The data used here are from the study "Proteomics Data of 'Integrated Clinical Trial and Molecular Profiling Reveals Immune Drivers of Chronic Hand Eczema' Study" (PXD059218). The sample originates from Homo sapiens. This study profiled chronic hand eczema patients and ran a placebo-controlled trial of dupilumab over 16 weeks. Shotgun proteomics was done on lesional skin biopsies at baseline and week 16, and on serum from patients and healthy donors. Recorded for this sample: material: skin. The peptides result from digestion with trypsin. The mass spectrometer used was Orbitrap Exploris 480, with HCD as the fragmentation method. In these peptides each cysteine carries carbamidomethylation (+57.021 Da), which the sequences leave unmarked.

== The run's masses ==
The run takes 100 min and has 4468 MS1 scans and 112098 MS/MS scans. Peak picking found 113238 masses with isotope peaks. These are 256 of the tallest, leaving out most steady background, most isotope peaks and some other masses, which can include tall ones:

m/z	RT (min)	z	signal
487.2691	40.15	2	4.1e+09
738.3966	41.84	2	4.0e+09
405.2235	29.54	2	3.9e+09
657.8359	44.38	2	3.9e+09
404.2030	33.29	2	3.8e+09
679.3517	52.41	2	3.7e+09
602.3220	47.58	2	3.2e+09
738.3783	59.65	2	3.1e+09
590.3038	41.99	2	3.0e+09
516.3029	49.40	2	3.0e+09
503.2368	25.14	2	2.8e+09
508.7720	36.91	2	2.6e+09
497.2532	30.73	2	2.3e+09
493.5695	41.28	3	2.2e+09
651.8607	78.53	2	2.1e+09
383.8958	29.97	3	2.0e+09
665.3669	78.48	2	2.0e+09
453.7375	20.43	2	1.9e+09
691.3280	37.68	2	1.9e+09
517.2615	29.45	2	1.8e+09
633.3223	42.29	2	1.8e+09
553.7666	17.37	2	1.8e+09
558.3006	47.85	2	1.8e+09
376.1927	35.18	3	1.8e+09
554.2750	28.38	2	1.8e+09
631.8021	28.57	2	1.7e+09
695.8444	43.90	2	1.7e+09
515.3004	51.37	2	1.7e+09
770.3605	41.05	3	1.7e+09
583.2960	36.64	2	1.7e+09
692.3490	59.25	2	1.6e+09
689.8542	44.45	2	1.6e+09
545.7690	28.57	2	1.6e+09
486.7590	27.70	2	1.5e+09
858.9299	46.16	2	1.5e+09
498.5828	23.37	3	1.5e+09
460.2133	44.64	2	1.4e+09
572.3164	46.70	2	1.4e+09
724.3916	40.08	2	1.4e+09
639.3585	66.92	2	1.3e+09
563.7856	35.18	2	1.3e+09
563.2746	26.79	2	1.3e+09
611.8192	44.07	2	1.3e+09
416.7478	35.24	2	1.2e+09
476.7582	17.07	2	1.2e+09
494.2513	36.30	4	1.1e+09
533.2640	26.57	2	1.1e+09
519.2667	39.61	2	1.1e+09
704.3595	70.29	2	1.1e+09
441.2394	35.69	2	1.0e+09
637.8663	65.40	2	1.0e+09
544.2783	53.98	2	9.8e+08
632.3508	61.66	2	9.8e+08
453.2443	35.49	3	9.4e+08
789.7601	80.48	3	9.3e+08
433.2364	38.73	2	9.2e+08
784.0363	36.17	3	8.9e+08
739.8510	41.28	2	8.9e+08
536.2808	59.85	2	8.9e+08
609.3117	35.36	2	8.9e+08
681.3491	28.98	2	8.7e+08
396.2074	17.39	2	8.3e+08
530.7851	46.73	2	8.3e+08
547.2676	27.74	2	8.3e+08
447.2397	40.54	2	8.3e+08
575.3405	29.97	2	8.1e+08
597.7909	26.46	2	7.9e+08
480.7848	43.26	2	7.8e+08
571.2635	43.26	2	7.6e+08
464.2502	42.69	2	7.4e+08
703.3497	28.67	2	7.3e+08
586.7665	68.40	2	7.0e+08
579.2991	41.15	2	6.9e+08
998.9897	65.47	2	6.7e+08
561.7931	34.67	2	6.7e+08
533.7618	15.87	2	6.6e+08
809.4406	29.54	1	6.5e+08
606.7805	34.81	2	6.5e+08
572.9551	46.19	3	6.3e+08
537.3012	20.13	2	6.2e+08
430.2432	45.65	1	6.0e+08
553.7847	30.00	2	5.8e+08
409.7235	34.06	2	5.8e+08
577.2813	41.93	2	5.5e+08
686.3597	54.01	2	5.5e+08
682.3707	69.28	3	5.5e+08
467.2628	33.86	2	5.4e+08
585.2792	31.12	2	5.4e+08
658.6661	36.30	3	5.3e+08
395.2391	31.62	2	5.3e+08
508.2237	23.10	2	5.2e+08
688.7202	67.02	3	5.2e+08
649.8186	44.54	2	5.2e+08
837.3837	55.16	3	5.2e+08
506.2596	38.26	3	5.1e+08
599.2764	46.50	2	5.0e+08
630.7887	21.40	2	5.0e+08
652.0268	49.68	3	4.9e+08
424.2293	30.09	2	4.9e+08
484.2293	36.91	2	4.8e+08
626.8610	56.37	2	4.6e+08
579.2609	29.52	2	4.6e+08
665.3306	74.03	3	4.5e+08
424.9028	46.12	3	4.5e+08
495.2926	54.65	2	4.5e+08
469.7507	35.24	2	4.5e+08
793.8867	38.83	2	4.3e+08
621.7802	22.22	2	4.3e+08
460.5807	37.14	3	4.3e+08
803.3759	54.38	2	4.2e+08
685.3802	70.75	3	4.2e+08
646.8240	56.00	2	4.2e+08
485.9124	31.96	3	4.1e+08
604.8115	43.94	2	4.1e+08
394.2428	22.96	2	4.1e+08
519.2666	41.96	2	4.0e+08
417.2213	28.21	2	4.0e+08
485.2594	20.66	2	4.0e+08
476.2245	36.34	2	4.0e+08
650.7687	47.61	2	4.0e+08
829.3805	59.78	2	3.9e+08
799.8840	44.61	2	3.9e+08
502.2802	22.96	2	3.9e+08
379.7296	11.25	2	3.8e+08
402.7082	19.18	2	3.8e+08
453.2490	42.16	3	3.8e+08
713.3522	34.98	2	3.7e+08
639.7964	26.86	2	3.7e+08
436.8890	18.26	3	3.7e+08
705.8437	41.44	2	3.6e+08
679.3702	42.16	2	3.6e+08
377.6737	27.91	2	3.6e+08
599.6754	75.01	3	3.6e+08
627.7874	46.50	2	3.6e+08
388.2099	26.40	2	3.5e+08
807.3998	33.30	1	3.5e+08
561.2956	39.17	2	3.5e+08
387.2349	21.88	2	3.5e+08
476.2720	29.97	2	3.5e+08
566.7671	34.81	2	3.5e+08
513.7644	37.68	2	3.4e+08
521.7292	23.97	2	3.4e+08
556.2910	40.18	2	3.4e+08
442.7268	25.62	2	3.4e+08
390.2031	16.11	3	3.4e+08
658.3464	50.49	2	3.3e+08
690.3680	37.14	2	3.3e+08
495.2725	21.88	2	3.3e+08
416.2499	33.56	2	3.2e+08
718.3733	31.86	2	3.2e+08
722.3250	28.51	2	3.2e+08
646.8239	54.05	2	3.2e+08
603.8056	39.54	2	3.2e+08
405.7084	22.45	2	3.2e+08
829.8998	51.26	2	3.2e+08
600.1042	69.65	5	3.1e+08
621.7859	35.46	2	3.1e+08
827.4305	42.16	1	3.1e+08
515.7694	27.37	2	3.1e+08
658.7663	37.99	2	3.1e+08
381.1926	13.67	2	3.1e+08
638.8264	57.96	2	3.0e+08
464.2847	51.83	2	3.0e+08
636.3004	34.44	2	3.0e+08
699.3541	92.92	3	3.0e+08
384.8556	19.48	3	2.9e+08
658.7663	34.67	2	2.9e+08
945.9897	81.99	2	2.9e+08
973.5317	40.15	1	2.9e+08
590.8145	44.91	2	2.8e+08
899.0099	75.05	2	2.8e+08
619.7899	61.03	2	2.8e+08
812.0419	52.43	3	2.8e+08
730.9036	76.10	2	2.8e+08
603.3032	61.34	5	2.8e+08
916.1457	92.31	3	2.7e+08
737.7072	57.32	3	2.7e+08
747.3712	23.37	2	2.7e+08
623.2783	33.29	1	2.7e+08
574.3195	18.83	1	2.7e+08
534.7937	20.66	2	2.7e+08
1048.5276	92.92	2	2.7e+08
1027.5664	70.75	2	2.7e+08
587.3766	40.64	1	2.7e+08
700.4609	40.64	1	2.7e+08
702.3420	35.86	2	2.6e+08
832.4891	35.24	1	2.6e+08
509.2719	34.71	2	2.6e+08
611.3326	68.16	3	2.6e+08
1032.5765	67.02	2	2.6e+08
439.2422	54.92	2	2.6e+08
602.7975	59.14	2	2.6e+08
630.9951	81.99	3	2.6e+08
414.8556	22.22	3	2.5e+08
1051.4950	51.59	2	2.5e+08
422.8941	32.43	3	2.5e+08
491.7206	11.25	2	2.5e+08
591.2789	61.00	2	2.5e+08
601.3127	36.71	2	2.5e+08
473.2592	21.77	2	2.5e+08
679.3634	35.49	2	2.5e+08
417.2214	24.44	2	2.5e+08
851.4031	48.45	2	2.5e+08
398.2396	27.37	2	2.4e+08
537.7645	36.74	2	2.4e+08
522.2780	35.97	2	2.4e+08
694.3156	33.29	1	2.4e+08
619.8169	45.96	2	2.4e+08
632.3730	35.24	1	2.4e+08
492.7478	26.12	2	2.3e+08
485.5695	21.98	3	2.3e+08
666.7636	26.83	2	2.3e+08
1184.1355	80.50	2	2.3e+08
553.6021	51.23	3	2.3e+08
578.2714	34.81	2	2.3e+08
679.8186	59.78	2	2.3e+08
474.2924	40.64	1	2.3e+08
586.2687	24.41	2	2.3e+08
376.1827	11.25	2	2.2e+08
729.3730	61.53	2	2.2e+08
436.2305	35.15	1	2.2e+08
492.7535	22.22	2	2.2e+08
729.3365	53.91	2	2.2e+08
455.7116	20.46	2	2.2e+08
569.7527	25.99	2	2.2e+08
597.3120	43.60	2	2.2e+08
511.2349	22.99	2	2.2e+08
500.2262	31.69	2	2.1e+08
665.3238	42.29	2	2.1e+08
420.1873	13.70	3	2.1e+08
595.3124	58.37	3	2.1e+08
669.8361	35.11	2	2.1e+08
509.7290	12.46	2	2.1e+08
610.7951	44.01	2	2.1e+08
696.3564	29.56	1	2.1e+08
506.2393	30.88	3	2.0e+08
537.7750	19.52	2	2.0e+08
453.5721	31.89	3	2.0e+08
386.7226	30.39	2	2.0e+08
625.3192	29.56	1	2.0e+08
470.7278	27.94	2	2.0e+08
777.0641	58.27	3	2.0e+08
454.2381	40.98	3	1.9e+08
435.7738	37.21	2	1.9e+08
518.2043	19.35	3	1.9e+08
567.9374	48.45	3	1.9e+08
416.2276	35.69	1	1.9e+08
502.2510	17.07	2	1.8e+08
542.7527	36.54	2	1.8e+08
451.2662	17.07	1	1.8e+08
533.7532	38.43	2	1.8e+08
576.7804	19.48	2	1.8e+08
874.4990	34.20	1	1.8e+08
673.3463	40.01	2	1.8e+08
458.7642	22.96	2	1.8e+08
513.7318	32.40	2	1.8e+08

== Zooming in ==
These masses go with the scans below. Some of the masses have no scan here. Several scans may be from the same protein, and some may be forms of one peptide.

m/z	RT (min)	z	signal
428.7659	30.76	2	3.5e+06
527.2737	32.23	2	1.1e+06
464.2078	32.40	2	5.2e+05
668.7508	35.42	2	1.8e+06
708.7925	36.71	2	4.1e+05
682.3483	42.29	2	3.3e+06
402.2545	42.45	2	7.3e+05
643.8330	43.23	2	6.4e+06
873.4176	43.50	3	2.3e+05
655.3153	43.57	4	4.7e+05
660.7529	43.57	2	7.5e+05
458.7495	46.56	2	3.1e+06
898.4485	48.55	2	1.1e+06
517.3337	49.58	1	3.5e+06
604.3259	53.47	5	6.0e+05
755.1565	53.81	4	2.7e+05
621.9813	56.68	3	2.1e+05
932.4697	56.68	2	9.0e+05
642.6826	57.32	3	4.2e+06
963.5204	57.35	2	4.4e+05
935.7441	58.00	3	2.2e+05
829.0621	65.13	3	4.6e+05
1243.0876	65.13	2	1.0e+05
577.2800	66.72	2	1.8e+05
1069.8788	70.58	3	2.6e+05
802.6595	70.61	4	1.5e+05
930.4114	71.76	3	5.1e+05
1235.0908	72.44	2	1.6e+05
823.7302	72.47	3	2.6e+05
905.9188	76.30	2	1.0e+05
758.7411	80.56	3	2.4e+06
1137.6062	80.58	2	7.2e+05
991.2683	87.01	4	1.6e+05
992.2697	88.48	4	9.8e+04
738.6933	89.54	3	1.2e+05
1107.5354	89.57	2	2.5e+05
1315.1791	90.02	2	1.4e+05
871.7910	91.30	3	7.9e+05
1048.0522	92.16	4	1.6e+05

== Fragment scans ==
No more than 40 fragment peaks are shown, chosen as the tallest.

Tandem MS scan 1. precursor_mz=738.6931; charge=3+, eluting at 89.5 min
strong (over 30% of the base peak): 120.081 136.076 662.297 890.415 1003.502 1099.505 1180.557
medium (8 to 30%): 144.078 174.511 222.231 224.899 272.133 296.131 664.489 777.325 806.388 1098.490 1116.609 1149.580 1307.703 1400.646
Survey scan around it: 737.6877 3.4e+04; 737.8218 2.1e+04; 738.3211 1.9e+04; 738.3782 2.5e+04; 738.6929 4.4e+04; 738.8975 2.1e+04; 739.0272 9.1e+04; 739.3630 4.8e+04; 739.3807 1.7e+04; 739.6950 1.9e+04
Top hit: GYFDQM(ox)LNLILLDPSDDTK [90%]
Fragment matches:
* 120.081 = imm(F)
* 136.076 = imm(Y)
* 662.297 = y6
* 777.325 = y7
* 890.415 = y8
* 1003.502 = y9
* 1098.490 = b9

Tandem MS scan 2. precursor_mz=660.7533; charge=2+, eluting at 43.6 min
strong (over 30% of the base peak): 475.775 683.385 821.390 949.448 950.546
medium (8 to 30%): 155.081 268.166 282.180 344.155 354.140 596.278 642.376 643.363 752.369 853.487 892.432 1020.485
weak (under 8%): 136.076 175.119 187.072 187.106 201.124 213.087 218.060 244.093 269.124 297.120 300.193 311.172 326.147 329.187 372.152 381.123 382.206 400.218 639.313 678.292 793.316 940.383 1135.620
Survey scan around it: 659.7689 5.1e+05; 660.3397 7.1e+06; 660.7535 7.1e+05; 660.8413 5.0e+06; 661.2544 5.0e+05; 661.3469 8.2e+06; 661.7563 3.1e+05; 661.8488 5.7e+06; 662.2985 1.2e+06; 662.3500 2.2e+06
Top hit: CGYFDEEMNR [90%]
Fragment matches:
* 136.076 = imm(Y)
* 175.119 = y1
* 218.060 = b2
* 381.123 = b3
* 678.292 = y5
* 793.316 = y6
* 940.383 = y7

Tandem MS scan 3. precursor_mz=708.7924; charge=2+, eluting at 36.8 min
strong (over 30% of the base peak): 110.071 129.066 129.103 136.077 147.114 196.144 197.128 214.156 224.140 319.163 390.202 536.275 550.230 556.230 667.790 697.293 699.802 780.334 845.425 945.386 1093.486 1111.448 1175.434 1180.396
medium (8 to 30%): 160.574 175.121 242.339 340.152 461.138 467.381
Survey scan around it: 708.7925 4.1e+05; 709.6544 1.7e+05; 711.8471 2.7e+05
Top hit: QIDDTM(ox)FCAGDK [99%]
Fragment matches:
* 129.066 = AG internal
* 129.103 = y1-H2O
* 147.114 = y1
* 214.156 = a2
* 224.140 = b2-H2O
* 319.163 = y3
* 340.152 = b3-NH3
* 390.202 = y4
* 550.230 = y5
* 556.230 = b5-NH3
* 697.293 = y6
* 780.334 = y7-CH4SO
* 945.386 = y8
* 1111.448 = y10-CH4SO
* 1175.434 = y10

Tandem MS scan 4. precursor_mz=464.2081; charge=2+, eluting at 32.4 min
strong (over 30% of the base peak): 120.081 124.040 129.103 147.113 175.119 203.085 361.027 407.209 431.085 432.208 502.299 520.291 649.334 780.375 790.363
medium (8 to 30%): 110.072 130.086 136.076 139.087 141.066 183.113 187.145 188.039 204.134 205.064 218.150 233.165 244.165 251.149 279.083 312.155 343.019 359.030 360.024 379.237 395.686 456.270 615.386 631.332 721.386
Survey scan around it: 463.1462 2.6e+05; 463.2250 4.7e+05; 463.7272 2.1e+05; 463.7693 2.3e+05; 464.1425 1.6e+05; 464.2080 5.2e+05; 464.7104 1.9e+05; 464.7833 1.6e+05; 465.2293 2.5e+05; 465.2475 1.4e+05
Top hit: M(ox)MEIMTR [95%]
Fragment matches:
* 175.119 = y1
* 279.083 = b2
* 407.209 = y3
* 432.208 = parent-CH4SO^2
* 520.291 = y4
* 649.334 = y5
* 780.375 = y6

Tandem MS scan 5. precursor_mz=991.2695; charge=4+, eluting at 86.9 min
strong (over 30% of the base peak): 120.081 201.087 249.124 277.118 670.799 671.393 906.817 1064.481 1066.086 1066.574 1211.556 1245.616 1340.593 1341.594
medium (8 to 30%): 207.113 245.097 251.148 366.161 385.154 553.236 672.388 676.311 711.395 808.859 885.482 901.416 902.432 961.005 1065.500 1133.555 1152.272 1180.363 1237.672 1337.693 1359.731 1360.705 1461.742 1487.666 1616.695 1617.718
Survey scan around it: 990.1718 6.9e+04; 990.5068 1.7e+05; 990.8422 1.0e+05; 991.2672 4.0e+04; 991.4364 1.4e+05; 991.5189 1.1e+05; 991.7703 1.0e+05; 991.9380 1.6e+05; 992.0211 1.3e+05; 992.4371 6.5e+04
Top hit: SFFQAATEHLLPM(ox)GTALPLLEAQAATHTLVDPITGQR [60%]
Fragment matches:
* 120.081 = imm(F)
* 207.113 = a2
* 671.393 = y6
* 885.482 = y8
* 961.005 = y18^2
* 1066.086 = y20^2
* 1245.616 = b11
* 1337.693 = y12

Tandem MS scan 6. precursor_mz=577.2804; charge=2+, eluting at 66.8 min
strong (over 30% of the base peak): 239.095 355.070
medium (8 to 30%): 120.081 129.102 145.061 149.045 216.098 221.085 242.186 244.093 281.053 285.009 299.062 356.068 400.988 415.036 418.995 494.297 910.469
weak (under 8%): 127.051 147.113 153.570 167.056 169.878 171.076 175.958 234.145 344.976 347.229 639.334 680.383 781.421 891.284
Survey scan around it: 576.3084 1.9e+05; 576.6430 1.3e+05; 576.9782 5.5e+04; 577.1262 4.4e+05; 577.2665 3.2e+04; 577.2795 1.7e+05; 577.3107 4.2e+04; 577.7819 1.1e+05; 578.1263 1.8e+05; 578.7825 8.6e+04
Top hit: unknown

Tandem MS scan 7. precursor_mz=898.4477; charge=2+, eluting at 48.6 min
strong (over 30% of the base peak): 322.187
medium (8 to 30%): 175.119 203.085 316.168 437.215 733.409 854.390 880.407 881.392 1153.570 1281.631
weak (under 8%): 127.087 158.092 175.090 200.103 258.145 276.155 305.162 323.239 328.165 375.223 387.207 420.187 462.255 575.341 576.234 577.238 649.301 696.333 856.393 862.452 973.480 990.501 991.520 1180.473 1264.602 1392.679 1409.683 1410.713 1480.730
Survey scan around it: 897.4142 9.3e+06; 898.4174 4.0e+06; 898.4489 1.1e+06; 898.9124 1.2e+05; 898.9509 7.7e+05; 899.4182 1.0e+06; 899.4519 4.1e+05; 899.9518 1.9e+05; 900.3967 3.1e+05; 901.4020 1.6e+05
Top hit: AMLAQQYQEGTLSVEK [99%]
Fragment matches:
* 175.090 = a2
* 203.085 = b2
* 258.145 = y2-H2O
* 276.155 = y2
* 316.168 = b3
* 375.223 = y3
* 387.207 = b4
* 420.187 = QQY internal
* 462.255 = y4
* 575.341 = y5
* 733.409 = y7
* 862.452 = y8
* 973.480 = y9-NH3
* 990.501 = y9
* 1153.570 = y10
* 1264.602 = y11-NH3
* 1281.631 = y11
* 1409.683 = y12
* 1480.730 = y13

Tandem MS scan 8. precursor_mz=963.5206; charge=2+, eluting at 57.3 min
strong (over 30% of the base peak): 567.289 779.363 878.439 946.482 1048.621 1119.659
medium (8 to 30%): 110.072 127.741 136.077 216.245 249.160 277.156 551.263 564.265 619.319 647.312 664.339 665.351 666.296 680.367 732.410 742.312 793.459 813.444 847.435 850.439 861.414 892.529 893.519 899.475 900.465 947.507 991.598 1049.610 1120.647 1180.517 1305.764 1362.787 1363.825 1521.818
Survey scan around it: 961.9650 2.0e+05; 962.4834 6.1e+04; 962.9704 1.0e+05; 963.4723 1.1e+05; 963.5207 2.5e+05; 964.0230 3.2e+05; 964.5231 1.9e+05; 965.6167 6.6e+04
Top hit: YLEGTGSVAGVVLLPEGHK [99%]
Fragment matches:
* 110.072 = imm(H)
* 136.077 = imm(Y)
* 249.160 = a2
* 277.156 = b2
* 564.265 = b5
* 567.289 = y5
* 680.367 = y6
* 732.410 = y15^2
* 793.459 = y7
* 850.439 = a9
* 878.439 = b9
* 892.529 = y8
* 991.598 = y9
* 1048.621 = y10
* 1119.659 = y11
* 1305.764 = y13
* 1362.787 = y14

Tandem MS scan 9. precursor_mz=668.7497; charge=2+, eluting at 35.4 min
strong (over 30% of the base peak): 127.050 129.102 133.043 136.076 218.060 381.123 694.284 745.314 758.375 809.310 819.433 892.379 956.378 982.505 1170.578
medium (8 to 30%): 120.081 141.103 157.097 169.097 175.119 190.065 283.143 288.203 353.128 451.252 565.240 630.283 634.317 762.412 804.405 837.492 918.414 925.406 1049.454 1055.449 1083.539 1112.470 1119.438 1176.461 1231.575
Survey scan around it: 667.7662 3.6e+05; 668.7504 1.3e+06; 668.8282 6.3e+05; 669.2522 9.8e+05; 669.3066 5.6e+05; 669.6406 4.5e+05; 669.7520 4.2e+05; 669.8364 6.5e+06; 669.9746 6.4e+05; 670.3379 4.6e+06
Against scan 2, the neutral mass is about 15.99 Da heavier. Recurring here: that scan's b2, b3 and y1. Shifted by that mass: that scan's y5 to 694.284, y6 to 809.310, y7 to 956.378.
Top hit: CGYFDEEM(ox)NR [99%]
Fragment matches:
* 120.081 = imm(F)
* 133.043 = a1
* 136.076 = imm(Y)
* 175.119 = y1
* 190.065 = a2
* 218.060 = b2
* 353.128 = a3
* 381.123 = b3
* 565.240 = y4
* 630.283 = y5-CH4SO
* 694.284 = y5
* 745.314 = y6-CH4SO
* 809.310 = y6
* 892.379 = y7-CH4SO
* 956.378 = y7
* 1055.449 = y8-CH4SO
* 1112.470 = y9-CH4SO
* 1119.438 = y8
* 1176.461 = y9

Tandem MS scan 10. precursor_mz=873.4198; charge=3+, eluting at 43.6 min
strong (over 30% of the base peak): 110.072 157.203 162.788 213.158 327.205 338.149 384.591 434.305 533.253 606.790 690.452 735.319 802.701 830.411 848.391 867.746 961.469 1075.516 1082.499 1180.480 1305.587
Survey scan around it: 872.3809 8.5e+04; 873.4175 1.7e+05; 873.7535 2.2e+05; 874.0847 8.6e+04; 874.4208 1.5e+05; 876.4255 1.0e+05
Top hit: VLNQNQHENDITHNLLSDTCPR [90%]
Fragment matches:
* 110.072 = imm(H)
* 213.158 = b2
* 327.205 = b3
* 533.253 = y4
* 606.790 = y10^2
* 735.319 = y6
* 802.701 = y20^3
* 848.391 = y7
* 867.746 = parent-NH3^3
* 961.469 = y8
* 1075.516 = y9
* 1082.499 = y18^2

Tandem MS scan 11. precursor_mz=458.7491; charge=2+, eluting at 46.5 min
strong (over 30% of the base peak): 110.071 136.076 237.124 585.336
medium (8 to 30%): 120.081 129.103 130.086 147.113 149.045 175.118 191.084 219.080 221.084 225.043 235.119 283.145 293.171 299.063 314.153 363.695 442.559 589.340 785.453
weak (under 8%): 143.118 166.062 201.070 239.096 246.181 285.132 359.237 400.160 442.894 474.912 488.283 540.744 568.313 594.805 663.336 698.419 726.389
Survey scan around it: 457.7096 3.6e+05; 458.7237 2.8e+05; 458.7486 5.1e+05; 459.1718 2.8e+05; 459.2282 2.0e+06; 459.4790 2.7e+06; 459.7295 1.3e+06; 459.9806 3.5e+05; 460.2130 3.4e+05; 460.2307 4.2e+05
Top hit: MSIPEALR [99%]
Fragment matches:
* 175.118 = y1
* 191.084 = a2
* 201.070 = b2-H2O
* 219.080 = b2
* 293.171 = y5^2
* 314.153 = b3-H2O
* 359.237 = y3
* 488.283 = y4
* 568.313 = y5-NH3
* 585.336 = y5
* 698.419 = y6
* 785.453 = y7

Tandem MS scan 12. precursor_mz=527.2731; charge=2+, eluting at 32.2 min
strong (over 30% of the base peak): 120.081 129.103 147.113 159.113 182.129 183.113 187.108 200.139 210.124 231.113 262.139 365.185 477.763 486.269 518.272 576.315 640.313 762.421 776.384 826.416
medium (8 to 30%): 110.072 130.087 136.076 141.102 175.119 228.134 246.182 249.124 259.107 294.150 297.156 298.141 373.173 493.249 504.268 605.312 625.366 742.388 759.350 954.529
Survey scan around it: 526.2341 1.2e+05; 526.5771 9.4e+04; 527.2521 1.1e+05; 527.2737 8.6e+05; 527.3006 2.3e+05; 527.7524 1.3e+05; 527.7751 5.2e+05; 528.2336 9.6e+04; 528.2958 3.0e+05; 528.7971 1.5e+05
Top hit: QVSVFQAM(ox)K [99%]
Fragment matches:
* 120.081 = imm(F)
* 129.103 = y1-H2O
* 130.087 = y1-NH3
* 147.113 = y1
* 159.113 = VS-CO internal
* 187.108 = VS internal
* 200.139 = a2
* 210.124 = b2-H2O
* 228.134 = b2
* 294.150 = y2
* 297.156 = b3-H2O
* 298.141 = b3-NH3
* 365.185 = y3
* 493.249 = y4
* 518.272 = parent-H2O^2
* 576.315 = y5-CH4SO
* 640.313 = y5
* 742.388 = b7-H2O
* 762.421 = y7-CH4SO
* 826.416 = y7

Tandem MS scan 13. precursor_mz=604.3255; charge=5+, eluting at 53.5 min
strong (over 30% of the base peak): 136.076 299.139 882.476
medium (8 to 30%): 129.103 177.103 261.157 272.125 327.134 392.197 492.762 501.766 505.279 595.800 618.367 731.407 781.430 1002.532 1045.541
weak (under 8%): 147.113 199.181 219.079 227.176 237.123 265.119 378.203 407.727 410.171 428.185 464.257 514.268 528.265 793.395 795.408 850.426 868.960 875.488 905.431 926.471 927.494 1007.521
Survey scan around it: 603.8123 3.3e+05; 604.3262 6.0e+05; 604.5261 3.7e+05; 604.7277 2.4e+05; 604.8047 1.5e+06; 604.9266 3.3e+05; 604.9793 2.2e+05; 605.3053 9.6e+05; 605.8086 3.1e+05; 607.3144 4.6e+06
Top hit: LLEAQVATGGIIDPTSHHHLPM(ox)PVAIQR [60%]
Fragment matches:
* 199.181 = a2
* 227.176 = b2
* 464.257 = y8^2
* 868.960 = y15^2
* 926.471 = y16^2
Likely also present: YYTYLIMNK [z=2] - y1 147.113, y2 261.157, b2 327.134, y3 392.197, b3 428.185, y4 505.279, y5 618.367, y6 781.430, y7 882.476, y8 1045.541

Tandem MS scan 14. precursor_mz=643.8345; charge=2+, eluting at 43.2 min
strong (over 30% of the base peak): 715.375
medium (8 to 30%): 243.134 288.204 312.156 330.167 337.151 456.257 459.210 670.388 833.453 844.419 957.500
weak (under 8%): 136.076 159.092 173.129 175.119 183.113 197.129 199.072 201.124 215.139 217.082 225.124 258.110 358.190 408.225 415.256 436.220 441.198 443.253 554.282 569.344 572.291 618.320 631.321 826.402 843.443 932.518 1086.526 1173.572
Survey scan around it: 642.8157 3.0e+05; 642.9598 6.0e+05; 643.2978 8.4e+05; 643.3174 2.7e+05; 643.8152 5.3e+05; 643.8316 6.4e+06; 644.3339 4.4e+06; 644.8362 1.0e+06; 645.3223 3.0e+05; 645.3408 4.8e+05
Top hit: LSELEPGTGDLR [99%]
Fragment matches:
* 173.129 = a2
* 175.119 = y1
* 183.113 = b2-H2O
* 199.072 = SE-H2O internal
* 201.124 = b2
* 215.139 = EL-CO internal
* 217.082 = SE internal
* 225.124 = EL-H2O internal
* 243.134 = EL internal
* 288.204 = y2
* 312.156 = b3-H2O
* 330.167 = b3
* 358.190 = y7^2
* 415.256 = a4
* 443.253 = b4
* 459.210 = SELE internal
* 554.282 = b5-H2O
* 572.291 = b5
* 618.320 = y6
* 715.375 = y7
* 826.402 = y8-H2O
* 844.419 = y8
* 957.500 = y9
* 1173.572 = y11
Likely also present: EPQVYTLPPSR [z=2] - y4 456.257, y5 569.344, y6 670.388, y7 833.453, y8 932.518

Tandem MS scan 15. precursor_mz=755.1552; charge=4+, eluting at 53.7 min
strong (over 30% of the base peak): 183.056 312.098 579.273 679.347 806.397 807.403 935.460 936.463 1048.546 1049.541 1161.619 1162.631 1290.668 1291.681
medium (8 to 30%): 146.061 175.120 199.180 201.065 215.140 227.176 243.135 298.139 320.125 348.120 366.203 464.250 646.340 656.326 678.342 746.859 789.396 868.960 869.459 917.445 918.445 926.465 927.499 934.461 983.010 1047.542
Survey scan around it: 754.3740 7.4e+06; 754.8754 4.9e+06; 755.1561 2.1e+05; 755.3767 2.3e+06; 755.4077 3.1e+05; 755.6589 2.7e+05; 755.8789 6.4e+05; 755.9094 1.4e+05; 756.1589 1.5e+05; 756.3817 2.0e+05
Top hit: LLEAQVATGGIIDPTSHHHLPM(ox)PVAIQR [60%]
Fragment matches:
* 175.120 = y1
* 199.180 = a2
* 227.176 = b2
* 464.250 = y8^2
* 868.960 = y15^2
* 869.459 = y15^2 isotope
* 917.445 = y16-H2O^2
* 926.465 = y16^2
* 927.499 = y8
* 983.010 = y17^2

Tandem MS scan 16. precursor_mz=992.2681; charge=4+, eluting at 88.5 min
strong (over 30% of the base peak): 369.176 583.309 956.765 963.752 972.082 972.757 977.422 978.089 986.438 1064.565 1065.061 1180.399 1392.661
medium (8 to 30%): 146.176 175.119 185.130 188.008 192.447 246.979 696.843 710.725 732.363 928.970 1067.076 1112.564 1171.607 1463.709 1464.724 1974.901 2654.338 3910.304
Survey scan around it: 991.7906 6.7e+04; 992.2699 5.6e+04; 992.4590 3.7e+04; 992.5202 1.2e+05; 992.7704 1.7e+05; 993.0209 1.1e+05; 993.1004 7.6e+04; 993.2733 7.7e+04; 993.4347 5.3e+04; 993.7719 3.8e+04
Top hit: ALGQSWLEVQLATGGLVDPAQGVLVAPEPACHQGLLDR [60%]
Fragment matches:
* 175.119 = y1
* 185.130 = b2
* 696.843 = y12^2
* 732.363 = y13^2
* 1064.565 = y20^2
* 1065.061 = y20^2 isotope
* 1112.564 = b10
* 1171.607 = y22^2
* 1392.661 = y12
* 1463.709 = y13
* 1464.724 = y13 isotope

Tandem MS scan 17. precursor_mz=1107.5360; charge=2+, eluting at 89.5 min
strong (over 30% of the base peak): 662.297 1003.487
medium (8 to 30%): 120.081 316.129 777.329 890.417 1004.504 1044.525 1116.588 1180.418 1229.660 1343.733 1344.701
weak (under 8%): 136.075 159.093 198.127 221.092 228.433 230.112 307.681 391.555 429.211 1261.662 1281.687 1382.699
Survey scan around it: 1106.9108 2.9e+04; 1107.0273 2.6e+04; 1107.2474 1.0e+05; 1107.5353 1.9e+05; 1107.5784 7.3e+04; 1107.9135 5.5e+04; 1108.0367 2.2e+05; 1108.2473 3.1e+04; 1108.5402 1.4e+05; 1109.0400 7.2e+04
The same neutral mass as scan 1, in a different charge state and at about the same time. The peaks in common include that scan's y6, y7, y8 and y9.
Top hit: GYFDQM(ox)LNLILLDPSDDTK [90%]
Fragment matches:
* 120.081 = imm(F)
* 136.075 = imm(Y)
* 221.092 = b2
* 662.297 = y6
* 777.329 = y7
* 890.417 = y8
* 1003.487 = y9
* 1116.588 = y10
* 1229.660 = y11

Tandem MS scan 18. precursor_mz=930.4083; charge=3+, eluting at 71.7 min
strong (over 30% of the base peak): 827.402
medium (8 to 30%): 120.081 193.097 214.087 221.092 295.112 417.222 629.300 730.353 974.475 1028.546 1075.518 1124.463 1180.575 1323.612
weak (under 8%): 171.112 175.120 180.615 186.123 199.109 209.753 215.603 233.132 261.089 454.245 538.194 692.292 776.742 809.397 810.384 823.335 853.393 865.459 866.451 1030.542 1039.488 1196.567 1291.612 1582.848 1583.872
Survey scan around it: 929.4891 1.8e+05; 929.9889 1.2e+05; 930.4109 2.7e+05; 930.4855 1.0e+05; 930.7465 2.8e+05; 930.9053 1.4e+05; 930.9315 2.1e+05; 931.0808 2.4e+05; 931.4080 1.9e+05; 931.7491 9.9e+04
Top hit: GYVDQEMETALSSSSETFPTPDGQGR [90%]
Fragment matches:
* 120.081 = imm(F)
* 171.112 = PT-CO internal
* 175.120 = y1
* 193.097 = a2
* 199.109 = PT internal
* 221.092 = b2
* 261.089 = EM internal
* 417.222 = y4
* 629.300 = y6
* 692.292 = b6
* 730.353 = y7
* 809.397 = y8-H2O
* 810.384 = y8-NH3
* 823.335 = b7
* 827.402 = y8
* 974.475 = y9
* 1075.518 = y10
* 1124.463 = b10
* 1291.612 = y12

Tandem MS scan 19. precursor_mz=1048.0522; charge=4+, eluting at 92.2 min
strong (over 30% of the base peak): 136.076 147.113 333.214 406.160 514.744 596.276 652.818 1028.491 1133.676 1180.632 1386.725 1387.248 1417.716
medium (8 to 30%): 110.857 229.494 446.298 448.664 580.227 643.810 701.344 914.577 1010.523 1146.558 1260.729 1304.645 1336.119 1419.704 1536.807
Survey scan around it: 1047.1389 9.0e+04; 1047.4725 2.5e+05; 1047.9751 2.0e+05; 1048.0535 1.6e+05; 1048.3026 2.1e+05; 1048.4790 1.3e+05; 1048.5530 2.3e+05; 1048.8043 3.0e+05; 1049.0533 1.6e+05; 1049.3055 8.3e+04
Top hit: CVRDPETGLYLLPLSSTQSPLVDSATQQAFQNLLLSVK [60%]
Fragment matches:
* 136.076 = imm(Y)
* 147.113 = y1
* 333.214 = y3
* 446.298 = y4
* 514.744 = b9^2
* 596.276 = b10^2
* 643.810 = b11-H2O^2
* 652.818 = b11^2
* 914.577 = y8
* 1028.491 = b9
* 1260.729 = y11
* 1304.645 = b11
* 1386.725 = y26^2
* 1417.716 = b12

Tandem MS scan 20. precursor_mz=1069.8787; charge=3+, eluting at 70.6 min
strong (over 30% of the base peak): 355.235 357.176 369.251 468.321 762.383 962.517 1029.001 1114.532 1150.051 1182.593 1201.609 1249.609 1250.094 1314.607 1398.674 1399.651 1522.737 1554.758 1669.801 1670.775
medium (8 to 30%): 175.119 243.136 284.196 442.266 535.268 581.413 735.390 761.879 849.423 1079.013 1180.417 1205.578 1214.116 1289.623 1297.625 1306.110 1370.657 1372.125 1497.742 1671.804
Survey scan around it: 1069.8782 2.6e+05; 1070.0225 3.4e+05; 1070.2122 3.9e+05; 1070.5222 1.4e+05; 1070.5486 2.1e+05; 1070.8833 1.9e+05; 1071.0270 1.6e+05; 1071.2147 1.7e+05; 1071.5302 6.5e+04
Top hit: VALALLEAQAATGTIM(ox)DPHSPESLSVDEAVR [90%]
Fragment matches:
* 175.119 = y1
* 284.196 = b3
* 355.235 = b4
* 369.251 = ALAL internal
* 468.321 = b5
* 581.413 = b6
* 761.879 = y14^2
* 762.383 = y14^2 isotope
* 1079.013 = y20^2
* 1114.532 = y21^2
* 1150.051 = y22^2
* 1201.609 = y11
* 1205.578 = y23-NH3^2
* 1249.609 = y24^2
* 1370.657 = y26^2
* 1522.737 = y14
* 1554.758 = y30^2

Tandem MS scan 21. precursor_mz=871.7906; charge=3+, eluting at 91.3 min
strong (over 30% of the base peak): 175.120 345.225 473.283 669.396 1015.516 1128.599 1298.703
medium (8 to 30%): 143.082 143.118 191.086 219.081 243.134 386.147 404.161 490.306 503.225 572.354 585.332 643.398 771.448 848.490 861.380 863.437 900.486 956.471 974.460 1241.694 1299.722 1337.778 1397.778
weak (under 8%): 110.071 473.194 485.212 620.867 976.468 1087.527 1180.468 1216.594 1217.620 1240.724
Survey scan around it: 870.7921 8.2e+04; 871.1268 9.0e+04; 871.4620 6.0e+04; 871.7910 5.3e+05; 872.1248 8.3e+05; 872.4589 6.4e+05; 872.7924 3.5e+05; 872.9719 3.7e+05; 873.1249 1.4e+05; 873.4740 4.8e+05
Top hit: SMGGAVSAAELLEVGILDEQAVQGLR [99%]
Fragment matches:
* 143.082 = AA internal
* 175.120 = y1
* 191.086 = a2
* 219.081 = b2
* 243.134 = EL internal
* 345.225 = y3
* 386.147 = b5-H2O
* 404.161 = b5
* 473.283 = y4
* 485.212 = b6-H2O
* 503.225 = b6
* 572.354 = y5
* 643.398 = y6
* 771.448 = y7
* 861.380 = b10
* 900.486 = y8
* 974.460 = b11
* 1015.516 = y9
* 1128.599 = y10
* 1216.594 = b13
* 1241.694 = y11
* 1298.703 = y12
* 1397.778 = y13

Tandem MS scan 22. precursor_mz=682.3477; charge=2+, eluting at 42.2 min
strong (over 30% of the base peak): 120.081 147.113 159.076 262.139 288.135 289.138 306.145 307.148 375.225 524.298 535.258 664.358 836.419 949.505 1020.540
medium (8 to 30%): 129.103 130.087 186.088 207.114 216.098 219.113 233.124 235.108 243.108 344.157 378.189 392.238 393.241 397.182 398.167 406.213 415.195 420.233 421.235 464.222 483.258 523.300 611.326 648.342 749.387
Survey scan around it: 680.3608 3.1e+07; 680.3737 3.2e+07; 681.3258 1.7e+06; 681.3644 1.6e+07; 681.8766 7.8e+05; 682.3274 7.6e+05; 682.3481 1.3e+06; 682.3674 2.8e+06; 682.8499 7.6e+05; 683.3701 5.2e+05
Top hit: TGGQALSTLECVK [99%]
Fragment matches:
* 129.103 = y1-H2O
* 130.087 = y1-NH3
* 147.113 = y1
* 159.076 = b2
* 216.098 = b3
* 243.108 = GGQ internal
* 344.157 = b4
* 397.182 = b5-H2O
* 398.167 = b5-NH3
* 406.213 = y3
* 415.195 = b5
* 535.258 = y4
* 648.342 = y5
* 749.387 = y6
* 836.419 = y7
* 949.505 = y8
* 1020.540 = y9

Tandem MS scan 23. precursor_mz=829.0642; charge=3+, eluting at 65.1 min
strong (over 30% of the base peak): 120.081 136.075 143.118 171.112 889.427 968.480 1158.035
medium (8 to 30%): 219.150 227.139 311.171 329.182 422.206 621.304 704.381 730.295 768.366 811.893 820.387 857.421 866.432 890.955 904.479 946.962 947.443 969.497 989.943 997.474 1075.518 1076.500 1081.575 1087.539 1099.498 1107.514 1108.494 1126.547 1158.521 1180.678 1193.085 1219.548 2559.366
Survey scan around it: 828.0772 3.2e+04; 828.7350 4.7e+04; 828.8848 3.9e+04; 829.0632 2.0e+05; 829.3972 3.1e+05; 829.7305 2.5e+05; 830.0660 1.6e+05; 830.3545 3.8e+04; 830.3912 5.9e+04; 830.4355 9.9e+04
Top hit: AVTGYTDPYTGQQISLFQAM(ox)QK and a sodium ion in place of a proton (+21.982 Da), position not fixed by the fragments [90%]
Fragment matches:
* 120.081 = imm(F)
* 136.075 = imm(Y)
* 143.118 = a2
* 171.112 = b2
* 311.171 = b4-H2O
* 329.182 = b4
* 422.206 = y3
* 621.304 = y5
* 730.295 = b7
* 768.366 = y6
* 946.962 = y16^2
* 968.480 = y8
* 997.474 = y17^2
* 1075.518 = y19-CH4SO^2
* 1081.575 = y9
* 1107.514 = y19^2
* 1158.035 = y20^2

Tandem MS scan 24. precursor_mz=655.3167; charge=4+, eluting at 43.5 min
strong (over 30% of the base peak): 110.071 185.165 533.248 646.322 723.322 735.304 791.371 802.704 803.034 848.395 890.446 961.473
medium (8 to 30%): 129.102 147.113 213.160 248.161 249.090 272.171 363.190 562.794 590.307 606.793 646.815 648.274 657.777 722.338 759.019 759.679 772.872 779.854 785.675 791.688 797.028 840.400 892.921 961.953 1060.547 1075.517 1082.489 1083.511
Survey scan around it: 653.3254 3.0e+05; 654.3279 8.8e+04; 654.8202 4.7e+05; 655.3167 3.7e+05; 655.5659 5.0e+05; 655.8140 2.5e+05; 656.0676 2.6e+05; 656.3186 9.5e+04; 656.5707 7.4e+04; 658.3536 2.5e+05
The same neutral mass as scan 10, in a different charge state and at about the same time. The peaks in common include that scan's y4, y6, y7, y8, y9, y10^2, y18^2 and y20^3.
Top hit: VLNQNQHENDITHNLLSDTCPR [99%]
Fragment matches:
* 110.071 = imm(H)
* 185.165 = a2
* 213.160 = b2
* 272.171 = y2
* 533.248 = y4
* 606.793 = y10^2
* 648.274 = y5
* 735.304 = y6
* 802.704 = y20^3
* 803.034 = y20^3 isotope
* 840.400 = y21^3
* 848.395 = y7
* 892.921 = y15^2
* 961.473 = y8
* 1075.517 = y9
* 1082.489 = y18^2

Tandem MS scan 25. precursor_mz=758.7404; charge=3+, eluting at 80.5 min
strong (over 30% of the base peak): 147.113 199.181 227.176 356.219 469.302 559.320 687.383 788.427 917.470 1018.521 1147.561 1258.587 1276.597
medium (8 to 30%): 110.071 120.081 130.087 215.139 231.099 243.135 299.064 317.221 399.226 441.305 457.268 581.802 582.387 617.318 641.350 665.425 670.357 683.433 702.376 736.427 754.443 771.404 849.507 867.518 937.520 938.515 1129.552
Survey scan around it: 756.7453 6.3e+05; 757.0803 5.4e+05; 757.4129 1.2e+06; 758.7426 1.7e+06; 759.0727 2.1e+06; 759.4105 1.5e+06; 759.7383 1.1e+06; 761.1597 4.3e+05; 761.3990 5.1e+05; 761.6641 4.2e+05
Top hit: LLEIITTTIEETETQNQGIK [99%]
Fragment matches:
* 130.087 = y1-NH3
* 147.113 = y1
* 199.181 = a2
* 215.139 = IT internal
* 227.176 = b2
* 231.099 = ET internal
* 243.135 = LE internal
* 317.221 = y3
* 356.219 = b3
* 441.305 = a4
* 457.268 = EIIT internal
* 469.302 = b4
* 559.320 = y5
* 582.387 = b5
* 665.425 = b6-H2O
* 670.357 = y6-NH3
* 683.433 = b6
* 687.383 = y6
* 771.404 = y7-NH3
* 788.427 = y7
* 867.518 = b8-H2O
* 917.470 = y8
* 1018.521 = y9
* 1129.552 = y10-H2O
* 1147.561 = y10
* 1258.587 = y11-H2O
* 1276.597 = y11

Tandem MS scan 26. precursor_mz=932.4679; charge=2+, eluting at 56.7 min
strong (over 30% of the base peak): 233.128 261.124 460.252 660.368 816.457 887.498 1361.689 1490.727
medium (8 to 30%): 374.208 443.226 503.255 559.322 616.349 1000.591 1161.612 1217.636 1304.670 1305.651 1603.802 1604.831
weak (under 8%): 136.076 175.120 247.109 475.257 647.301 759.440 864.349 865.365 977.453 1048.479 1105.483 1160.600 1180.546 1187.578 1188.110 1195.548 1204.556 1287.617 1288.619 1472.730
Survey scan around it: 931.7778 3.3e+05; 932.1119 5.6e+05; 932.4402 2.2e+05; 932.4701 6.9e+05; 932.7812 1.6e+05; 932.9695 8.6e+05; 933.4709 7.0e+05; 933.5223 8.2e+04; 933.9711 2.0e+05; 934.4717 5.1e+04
Top hit: PYLEGSGCIAGVTVPSTR [99%]
Fragment matches:
* 136.076 = imm(Y)
* 175.120 = y1
* 233.128 = a2
* 261.124 = b2
* 374.208 = b3
* 443.226 = y4-NH3
* 460.252 = y4
* 475.257 = a4
* 503.255 = b4
* 559.322 = y5
* 647.301 = b6
* 660.368 = y6
* 759.440 = y7
* 816.457 = y8
* 864.349 = b8
* 887.498 = y9
* 977.453 = b9
* 1000.591 = y10
* 1048.479 = b10
* 1105.483 = b11
* 1160.600 = y11
* 1161.612 = y11 isotope
* 1204.556 = b12
* 1217.636 = y12
* 1287.617 = b13-H2O
* 1288.619 = b13-H2O isotope
* 1304.670 = y13
* 1361.689 = y14
* 1472.730 = y15-H2O
* 1490.727 = y15
* 1603.802 = y16

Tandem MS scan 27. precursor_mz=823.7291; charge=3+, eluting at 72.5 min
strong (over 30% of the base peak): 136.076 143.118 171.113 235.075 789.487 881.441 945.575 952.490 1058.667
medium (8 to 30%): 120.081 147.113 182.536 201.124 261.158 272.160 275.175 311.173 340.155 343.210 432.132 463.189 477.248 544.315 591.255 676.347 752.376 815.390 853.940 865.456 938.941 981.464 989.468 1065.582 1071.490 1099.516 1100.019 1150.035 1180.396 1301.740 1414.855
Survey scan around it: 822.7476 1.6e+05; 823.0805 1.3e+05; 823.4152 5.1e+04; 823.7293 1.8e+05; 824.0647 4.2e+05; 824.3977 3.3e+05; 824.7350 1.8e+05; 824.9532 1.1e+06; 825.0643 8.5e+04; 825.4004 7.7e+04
Against scan 23, this peptide measures about 16.01 Da lighter. Shared peaks include scan 23's b2. Moved by the same mass, divided by the ion's charge: that scan's y6 to 752.376, y8 to 952.490, y9 to 1065.582, y16^2 to 938.941, y17^2 to 989.468.
Top hit: AVTGYTDPYTGQQISLFQAMQK + a sodium ion in place of a proton (+21.982 Da) (site open) [90%]
Fragment matches:
* 120.081 = imm(F)
* 136.076 = imm(Y)
* 143.118 = a2
* 147.113 = y1
* 171.113 = b2
* 201.124 = VT internal
* 261.158 = LF internal
* 272.160 = b3
* 275.175 = y2
* 311.173 = b4-H2O
* 477.248 = y4
* 752.376 = y6
* 865.456 = y7
* 938.941 = y16^2
* 952.490 = y8
* 989.468 = y17^2
* 1065.582 = y9
* 1099.516 = y19^2
* 1100.019 = y19^2 isotope
* 1150.035 = y20^2

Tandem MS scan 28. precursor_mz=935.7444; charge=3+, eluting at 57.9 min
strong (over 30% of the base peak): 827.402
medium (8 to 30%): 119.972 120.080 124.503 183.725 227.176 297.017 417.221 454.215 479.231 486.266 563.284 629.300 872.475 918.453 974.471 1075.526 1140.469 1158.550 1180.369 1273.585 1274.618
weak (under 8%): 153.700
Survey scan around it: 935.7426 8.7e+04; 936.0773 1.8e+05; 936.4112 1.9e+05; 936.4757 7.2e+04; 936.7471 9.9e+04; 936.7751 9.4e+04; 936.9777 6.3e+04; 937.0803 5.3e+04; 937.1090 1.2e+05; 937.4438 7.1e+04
Compared with scan 18, the neutral mass is about 16.01 Da heavier. Recurring here: scan 18's y4, y6, y8, y9 and y10.
Top hit: GYVDQEM(ox)ETALSSSSETFPTPDGQGR [60%]
Fragment matches:
* 120.080 = imm(F)
* 417.221 = y4
* 629.300 = y6
* 827.402 = y8
* 974.471 = y9
* 1075.526 = y10
* 1273.585 = y12-H2O

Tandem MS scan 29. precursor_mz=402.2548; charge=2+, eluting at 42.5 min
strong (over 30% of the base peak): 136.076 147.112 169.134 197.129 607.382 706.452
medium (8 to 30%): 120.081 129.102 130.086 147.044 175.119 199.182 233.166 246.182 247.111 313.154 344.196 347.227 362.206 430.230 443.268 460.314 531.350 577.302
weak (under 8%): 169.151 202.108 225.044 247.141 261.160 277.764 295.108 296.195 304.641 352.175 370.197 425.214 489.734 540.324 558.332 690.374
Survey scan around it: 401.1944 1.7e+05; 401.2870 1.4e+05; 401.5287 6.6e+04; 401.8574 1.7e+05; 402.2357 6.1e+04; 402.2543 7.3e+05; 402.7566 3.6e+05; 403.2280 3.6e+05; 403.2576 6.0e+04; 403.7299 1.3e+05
Top hit: PVFITVK [99%]
Fragment matches:
* 120.081 = imm(F)
* 129.102 = y1-H2O
* 130.086 = y1-NH3
* 147.112 = y1
* 169.134 = a2
* 197.129 = b2
* 233.166 = FI-CO internal
* 246.182 = y2
* 261.160 = FI internal
* 344.196 = b3
* 347.227 = y3
* 362.206 = FIT internal
* 460.314 = y4
* 540.324 = b5-H2O
* 558.332 = b5
* 607.382 = y5
* 706.452 = y6

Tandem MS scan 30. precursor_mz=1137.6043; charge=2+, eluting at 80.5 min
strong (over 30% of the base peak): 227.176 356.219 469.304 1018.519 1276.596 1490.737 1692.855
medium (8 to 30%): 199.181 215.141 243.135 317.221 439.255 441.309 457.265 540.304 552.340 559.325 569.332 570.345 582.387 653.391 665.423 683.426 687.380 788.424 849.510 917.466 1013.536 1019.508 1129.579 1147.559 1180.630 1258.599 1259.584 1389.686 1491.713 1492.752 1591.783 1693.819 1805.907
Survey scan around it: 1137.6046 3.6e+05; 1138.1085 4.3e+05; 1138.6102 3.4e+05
Same neutral mass as scan 25, at another charge and at about the same time. The peaks in common include that scan's y3, y5, y6, y7, y8, y9, y10 and y11.
Top hit: LLEIITTTIEETETQNQGIK [99%]
Fragment matches:
* 199.181 = a2
* 215.141 = IT internal
* 227.176 = b2
* 243.135 = LE internal
* 317.221 = y3
* 356.219 = b3
* 441.309 = a4
* 457.265 = EIIT internal
* 469.304 = b4
* 559.325 = y5
* 582.387 = b5
* 665.423 = b6-H2O
* 683.426 = b6
* 687.380 = y6
* 788.424 = y7
* 917.466 = y8
* 1018.519 = y9
* 1147.559 = y10
* 1258.599 = y11-H2O
* 1259.584 = y11-NH3
* 1276.596 = y11
* 1389.686 = y12
* 1490.737 = y13
* 1591.783 = y14
* 1805.907 = y16

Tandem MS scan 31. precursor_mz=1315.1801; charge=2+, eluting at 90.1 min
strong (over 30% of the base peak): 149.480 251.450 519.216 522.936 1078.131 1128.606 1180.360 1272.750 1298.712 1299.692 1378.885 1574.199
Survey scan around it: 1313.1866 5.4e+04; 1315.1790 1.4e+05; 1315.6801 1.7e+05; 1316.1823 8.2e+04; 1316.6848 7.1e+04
Relative to scan 21, the neutral mass is about 16.00 Da heavier. The peaks in common include scan 21's y10 and y12. Moved by the same mass: that scan's b6 to 519.216.
Top hit: SM(ox)GGAVSAAELLEVGILDEQAVQGLR [60%]
Fragment matches:
* 519.216 = b6
* 1128.606 = y10
* 1298.712 = y12

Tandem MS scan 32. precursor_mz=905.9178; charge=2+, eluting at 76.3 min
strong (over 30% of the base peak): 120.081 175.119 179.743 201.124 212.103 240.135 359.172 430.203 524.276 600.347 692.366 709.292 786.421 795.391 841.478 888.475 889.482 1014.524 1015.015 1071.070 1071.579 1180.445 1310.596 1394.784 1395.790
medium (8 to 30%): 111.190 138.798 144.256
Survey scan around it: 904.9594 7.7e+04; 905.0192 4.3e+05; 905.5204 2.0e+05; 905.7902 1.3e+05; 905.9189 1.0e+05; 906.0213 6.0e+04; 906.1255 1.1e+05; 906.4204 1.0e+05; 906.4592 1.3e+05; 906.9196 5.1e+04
Top hit: PNFAAAWEEVGDTFEK [90%]
Fragment matches:
* 120.081 = imm(F)
* 212.103 = b2
* 359.172 = b3
* 430.203 = b4
* 524.276 = y4
* 795.391 = y7
* 1310.596 = y11

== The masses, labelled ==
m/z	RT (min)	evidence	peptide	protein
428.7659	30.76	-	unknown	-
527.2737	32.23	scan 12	QVSVFQAM(ox)K	EPPK1
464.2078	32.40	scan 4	M(ox)MEIMTR	RPS3A
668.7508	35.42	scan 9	CGYFDEEM(ox)NR	EPPK1
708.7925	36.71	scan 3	QIDDTM(ox)FCAGDK	KLK5
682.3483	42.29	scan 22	TGGQALSTLECVK	EPPK1
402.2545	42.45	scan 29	PVFITVK	PTGFRN
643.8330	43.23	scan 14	LSELEPGTGDLR	EPPK1
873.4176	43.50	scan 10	VLNQNQHENDITHNLLSDTCPR	CD1A
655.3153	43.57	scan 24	VLNQNQHENDITHNLLSDTCPR	CD1A
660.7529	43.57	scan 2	CGYFDEEMNR	EPPK1
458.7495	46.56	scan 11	MSIPEALR	EPPK1
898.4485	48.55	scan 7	AMLAQQYQEGTLSVEK	EPPK1
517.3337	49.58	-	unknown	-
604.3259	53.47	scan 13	LLEAQVATGGIIDPTSHHHLPM(ox)PVAIQR (uncertain)	EPPK1, if the peptide is right
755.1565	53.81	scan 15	LLEAQVATGGIIDPTSHHHLPM(ox)PVAIQR (uncertain)	EPPK1, if the peptide is right
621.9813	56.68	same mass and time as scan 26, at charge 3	PYLEGSGCIAGVTVPSTR	EPPK1
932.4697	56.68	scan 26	PYLEGSGCIAGVTVPSTR	EPPK1
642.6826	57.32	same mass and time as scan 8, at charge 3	YLEGTGSVAGVVLLPEGHK	EPPK1
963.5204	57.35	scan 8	YLEGTGSVAGVVLLPEGHK	EPPK1
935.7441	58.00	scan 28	GYVDQEM(ox)ETALSSSSETFPTPDGQGR (uncertain)	EPPK1, if the peptide is right
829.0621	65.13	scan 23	AVTGYTDPYTGQQISLFQAM(ox)QK, carrying a sodium ion in place of a proton (+21.982 Da) at an undetermined site	EPPK1
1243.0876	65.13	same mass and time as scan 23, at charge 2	AVTGYTDPYTGQQISLFQAM(ox)QK, carrying a sodium ion in place of a proton (+21.982 Da) at an undetermined site	EPPK1
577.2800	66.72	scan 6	unknown	-
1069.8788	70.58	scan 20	VALALLEAQAATGTIM(ox)DPHSPESLSVDEAVR	EPPK1
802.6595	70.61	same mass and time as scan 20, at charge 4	VALALLEAQAATGTIM(ox)DPHSPESLSVDEAVR	EPPK1
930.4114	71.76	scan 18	GYVDQEMETALSSSSETFPTPDGQGR	EPPK1
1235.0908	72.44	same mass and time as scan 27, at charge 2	AVTGYTDPYTGQQISLFQAMQK with a sodium ion in place of a proton (+21.982 Da) (unlocalised)	EPPK1
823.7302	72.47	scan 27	AVTGYTDPYTGQQISLFQAMQK + a sodium ion in place of a proton (+21.982 Da) (site open)	EPPK1
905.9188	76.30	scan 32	PNFAAAWEEVGDTFEK	COPG2
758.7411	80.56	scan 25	LLEIITTTIEETETQNQGIK	EPPK1
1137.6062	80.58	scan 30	LLEIITTTIEETETQNQGIK	EPPK1
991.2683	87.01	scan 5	SFFQAATEHLLPM(ox)GTALPLLEAQAATHTLVDPITGQR (uncertain)	EPPK1, if the peptide is right
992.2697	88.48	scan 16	ALGQSWLEVQLATGGLVDPAQGVLVAPEPACHQGLLDR (uncertain)	EPPK1, if the peptide is right
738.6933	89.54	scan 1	GYFDQM(ox)LNLILLDPSDDTK	EPPK1
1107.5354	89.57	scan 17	GYFDQM(ox)LNLILLDPSDDTK	EPPK1
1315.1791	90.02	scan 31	SM(ox)GGAVSAAELLEVGILDEQAVQGLR (uncertain)	EPPK1, if the peptide is right
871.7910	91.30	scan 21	SMGGAVSAAELLEVGILDEQAVQGLR	EPPK1
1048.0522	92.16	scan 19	CVRDPETGLYLLPLSSTQSPLVDSATQQAFQNLLLSVK (uncertain)	EPPK1, if the peptide is right

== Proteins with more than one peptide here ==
- Scans 1, 2, 7, 8, 9, 11, 12, 14, 17, 18, 20, 21, 22, 23, 25, 26, 27 and 30: 14 peptides of Epiplakin (EPPK1, P58107). These scans cover residues 188-199, 237-262, 280-298, 525-540, 687-708, 747-765, 959-989, 1019-1027, 1067-1092, 1585-1592, 1707-1716, 1827-1846 and 1878-1908 of its 5088 residues. Scans 5, 13, 15, 16, 19, 28 and 31 may belong here too.